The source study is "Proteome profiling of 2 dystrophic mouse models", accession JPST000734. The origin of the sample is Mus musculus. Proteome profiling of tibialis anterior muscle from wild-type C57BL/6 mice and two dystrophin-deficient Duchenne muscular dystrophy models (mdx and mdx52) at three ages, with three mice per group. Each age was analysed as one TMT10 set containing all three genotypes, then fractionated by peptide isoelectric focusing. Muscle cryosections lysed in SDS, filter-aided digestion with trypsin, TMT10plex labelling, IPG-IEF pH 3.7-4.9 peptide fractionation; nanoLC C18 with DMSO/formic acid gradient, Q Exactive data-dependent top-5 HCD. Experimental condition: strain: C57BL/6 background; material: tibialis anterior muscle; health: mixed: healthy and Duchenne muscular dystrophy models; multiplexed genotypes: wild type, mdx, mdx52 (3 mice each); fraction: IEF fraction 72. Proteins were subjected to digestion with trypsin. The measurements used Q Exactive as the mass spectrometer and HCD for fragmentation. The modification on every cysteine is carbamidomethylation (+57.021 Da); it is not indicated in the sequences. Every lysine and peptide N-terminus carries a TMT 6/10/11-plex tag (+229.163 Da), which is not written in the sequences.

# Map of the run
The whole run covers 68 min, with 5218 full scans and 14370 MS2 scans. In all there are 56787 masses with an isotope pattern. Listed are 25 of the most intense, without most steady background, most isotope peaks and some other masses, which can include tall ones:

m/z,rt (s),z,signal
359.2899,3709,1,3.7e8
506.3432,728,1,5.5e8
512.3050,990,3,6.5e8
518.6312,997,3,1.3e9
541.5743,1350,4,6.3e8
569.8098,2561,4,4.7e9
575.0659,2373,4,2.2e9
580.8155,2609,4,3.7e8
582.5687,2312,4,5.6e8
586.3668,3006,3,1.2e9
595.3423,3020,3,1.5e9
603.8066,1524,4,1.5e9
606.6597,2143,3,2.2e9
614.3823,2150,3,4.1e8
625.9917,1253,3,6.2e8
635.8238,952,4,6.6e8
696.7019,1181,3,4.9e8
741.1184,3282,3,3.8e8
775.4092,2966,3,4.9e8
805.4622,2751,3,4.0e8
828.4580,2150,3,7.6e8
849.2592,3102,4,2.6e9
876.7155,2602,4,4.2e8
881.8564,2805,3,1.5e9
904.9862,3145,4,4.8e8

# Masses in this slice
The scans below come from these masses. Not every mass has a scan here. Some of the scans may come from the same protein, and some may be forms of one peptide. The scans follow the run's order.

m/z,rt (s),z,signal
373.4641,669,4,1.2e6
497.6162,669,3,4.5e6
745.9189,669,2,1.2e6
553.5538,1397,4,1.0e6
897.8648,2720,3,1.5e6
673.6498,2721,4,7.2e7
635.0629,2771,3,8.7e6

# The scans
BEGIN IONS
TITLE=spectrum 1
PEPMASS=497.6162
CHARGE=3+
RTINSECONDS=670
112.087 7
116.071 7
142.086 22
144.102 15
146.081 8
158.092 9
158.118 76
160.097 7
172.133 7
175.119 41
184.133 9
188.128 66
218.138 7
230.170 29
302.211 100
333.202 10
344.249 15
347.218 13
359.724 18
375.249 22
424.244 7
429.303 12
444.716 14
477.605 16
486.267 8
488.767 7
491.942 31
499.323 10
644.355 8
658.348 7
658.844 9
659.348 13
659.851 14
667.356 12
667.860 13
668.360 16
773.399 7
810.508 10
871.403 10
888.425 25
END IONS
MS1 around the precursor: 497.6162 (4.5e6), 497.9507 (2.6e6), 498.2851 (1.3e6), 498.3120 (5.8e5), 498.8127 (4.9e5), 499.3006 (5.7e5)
Annotated peaks: 175.119 y1 | 302.211 y3++ | 359.724 y4++ | 424.244 y5++ | 488.767 y6++ | 644.355 b3 | 773.399 b4 | 888.425 b5 | 444.716 b5++ | 158.092 y1-NH3 | 871.403 b5-NH3 | 491.942 precursor-NH3+++ | 112.087 R-NH3 immonium | 230.170 whole tag
Putative peptide: REEEDAKR
Match confidence: 0.98

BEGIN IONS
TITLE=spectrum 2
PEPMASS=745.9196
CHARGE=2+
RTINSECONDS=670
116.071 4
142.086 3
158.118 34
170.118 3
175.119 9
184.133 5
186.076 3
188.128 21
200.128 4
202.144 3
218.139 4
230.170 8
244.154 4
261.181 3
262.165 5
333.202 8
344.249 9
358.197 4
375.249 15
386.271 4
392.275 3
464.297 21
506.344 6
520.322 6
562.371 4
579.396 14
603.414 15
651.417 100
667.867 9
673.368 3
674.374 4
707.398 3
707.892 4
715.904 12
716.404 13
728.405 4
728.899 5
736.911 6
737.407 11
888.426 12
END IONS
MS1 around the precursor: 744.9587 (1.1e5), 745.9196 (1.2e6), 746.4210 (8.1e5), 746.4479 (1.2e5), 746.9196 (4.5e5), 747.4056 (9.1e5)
Annotated peaks: 175.119 y1 | 603.414 y3 | 386.271 b1 | 888.426 b5 | 736.911 precursor-H2O++ | 737.407 precursor-NH3++ | 230.170 whole tag
Putative peptide: REEEDAKR
Match confidence: 0.90

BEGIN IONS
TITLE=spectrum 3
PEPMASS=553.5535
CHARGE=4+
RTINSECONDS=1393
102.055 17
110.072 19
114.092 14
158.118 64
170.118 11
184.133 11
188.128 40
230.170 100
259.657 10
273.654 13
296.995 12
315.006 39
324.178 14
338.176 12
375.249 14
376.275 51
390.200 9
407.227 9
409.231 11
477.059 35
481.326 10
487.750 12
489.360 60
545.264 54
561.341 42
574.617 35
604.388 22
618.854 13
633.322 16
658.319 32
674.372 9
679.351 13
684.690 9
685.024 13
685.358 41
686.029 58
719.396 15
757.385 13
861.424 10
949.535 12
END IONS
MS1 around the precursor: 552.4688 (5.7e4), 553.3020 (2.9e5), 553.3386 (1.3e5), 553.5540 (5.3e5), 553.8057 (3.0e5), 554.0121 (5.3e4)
Annotated peaks: 376.275 y1 | 489.360 y2 | 604.388 y3 | 481.326 y4++ | 561.341 y5++ | 618.854 y6++ | 390.200 b1 | 273.654 b2++ | 338.176 b3++ | 487.750 b6++ | 545.264 b7++ | 861.424 b10++ | 574.617 b10+++ | 674.372 y7-H2O++ | 658.319 b3-NH3 | 757.385 b4-NH3 | 633.322 internal N[Deamidated]CK | 102.055 E immonium | 230.170 whole tag
Putative peptide: CREVAEN[Deamidated]CKDIK at M+1
Match confidence: 0.90

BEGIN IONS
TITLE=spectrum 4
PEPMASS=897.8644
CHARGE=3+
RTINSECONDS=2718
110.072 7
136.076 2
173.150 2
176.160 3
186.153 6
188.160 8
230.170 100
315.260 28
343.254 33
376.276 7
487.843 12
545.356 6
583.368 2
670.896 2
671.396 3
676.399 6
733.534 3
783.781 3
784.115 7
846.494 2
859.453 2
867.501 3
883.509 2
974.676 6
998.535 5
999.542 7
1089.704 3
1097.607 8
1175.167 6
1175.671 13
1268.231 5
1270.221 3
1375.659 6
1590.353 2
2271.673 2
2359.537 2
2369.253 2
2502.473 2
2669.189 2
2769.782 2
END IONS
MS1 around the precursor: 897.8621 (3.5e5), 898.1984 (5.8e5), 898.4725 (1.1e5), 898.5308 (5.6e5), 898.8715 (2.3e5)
Annotated peaks: 376.276 y1 | 733.534 y2 | 974.676 y4 | 487.843 y4++ | 1089.704 y5 | 545.356 y5++ | 676.399 y7++ | 1175.167 y14++ | 783.781 y14+++ | 343.254 b1 | 583.368 b3 | 670.896 b8++ | 859.453 b11++ | 315.260 a1 | 883.509 internal PE[Methyl]GEKV | 230.170 whole tag | 671.396 b8++ 13C | 784.115 y14+++ 13C | 1175.671 y14++ 13C
Putative peptide: IPE[Methyl]GEKVDFDDIQKK
Match confidence: 0.85

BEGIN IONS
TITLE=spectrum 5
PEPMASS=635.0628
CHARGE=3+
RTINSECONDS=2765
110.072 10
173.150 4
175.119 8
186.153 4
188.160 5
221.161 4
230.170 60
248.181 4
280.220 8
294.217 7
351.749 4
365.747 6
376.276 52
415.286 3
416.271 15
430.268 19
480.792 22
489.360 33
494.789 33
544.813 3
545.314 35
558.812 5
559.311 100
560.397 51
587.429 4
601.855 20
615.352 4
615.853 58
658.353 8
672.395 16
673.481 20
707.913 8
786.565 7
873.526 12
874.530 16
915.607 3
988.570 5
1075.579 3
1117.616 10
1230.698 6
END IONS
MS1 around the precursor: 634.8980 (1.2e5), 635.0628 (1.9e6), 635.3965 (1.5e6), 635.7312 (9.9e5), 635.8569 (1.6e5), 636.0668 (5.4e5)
Annotated peaks: 376.276 y1 | 489.360 y2 | 560.397 y3 | 673.481 y4 | 786.565 y5 | 915.607 y6 | 587.429 b1 | 294.217 b1++ | 365.747 b2++ | 430.268 b3++ | 988.570 b4 | 494.789 b4++ | 1117.616 b5 | 559.311 b5++ | 1230.698 b6 | 615.853 b6++ | 672.395 b7++ | 707.913 b8++ | 230.170 whole tag
Putative peptide: KE[Methyl]EEELIALK
Match confidence: 0.85
Other candidates: KEE[Methyl]EELIALK (confidence 0.05)

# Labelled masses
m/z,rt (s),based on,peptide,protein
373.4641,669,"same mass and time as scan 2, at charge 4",REEEDAKR,Tnnt3
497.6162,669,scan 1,REEEDAKR,Tnnt3
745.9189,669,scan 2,REEEDAKR,Tnnt3
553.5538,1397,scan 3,CREVAEN[Deamidated]CKDIK at M+1,Idh3a
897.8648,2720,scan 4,IPE[Methyl]GEKVDFDDIQKK,Tnnt3
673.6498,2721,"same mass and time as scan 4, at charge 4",IPE[Methyl]GEKVDFDDIQKK,Tnnt3
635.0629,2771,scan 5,KE[Methyl]EEELIALK (site uncertain),Tnnt3 (or a close relative)

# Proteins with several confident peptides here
- Scans 1, 2, 4 and 5: 3 peptides of Troponin T, fast skeletal muscle (Tnnt3, Q9QZ47). These scans cover residues 62-76, 98-107 and 142-149 of its 272 residues. 1 of the peptides could also come from a close relative.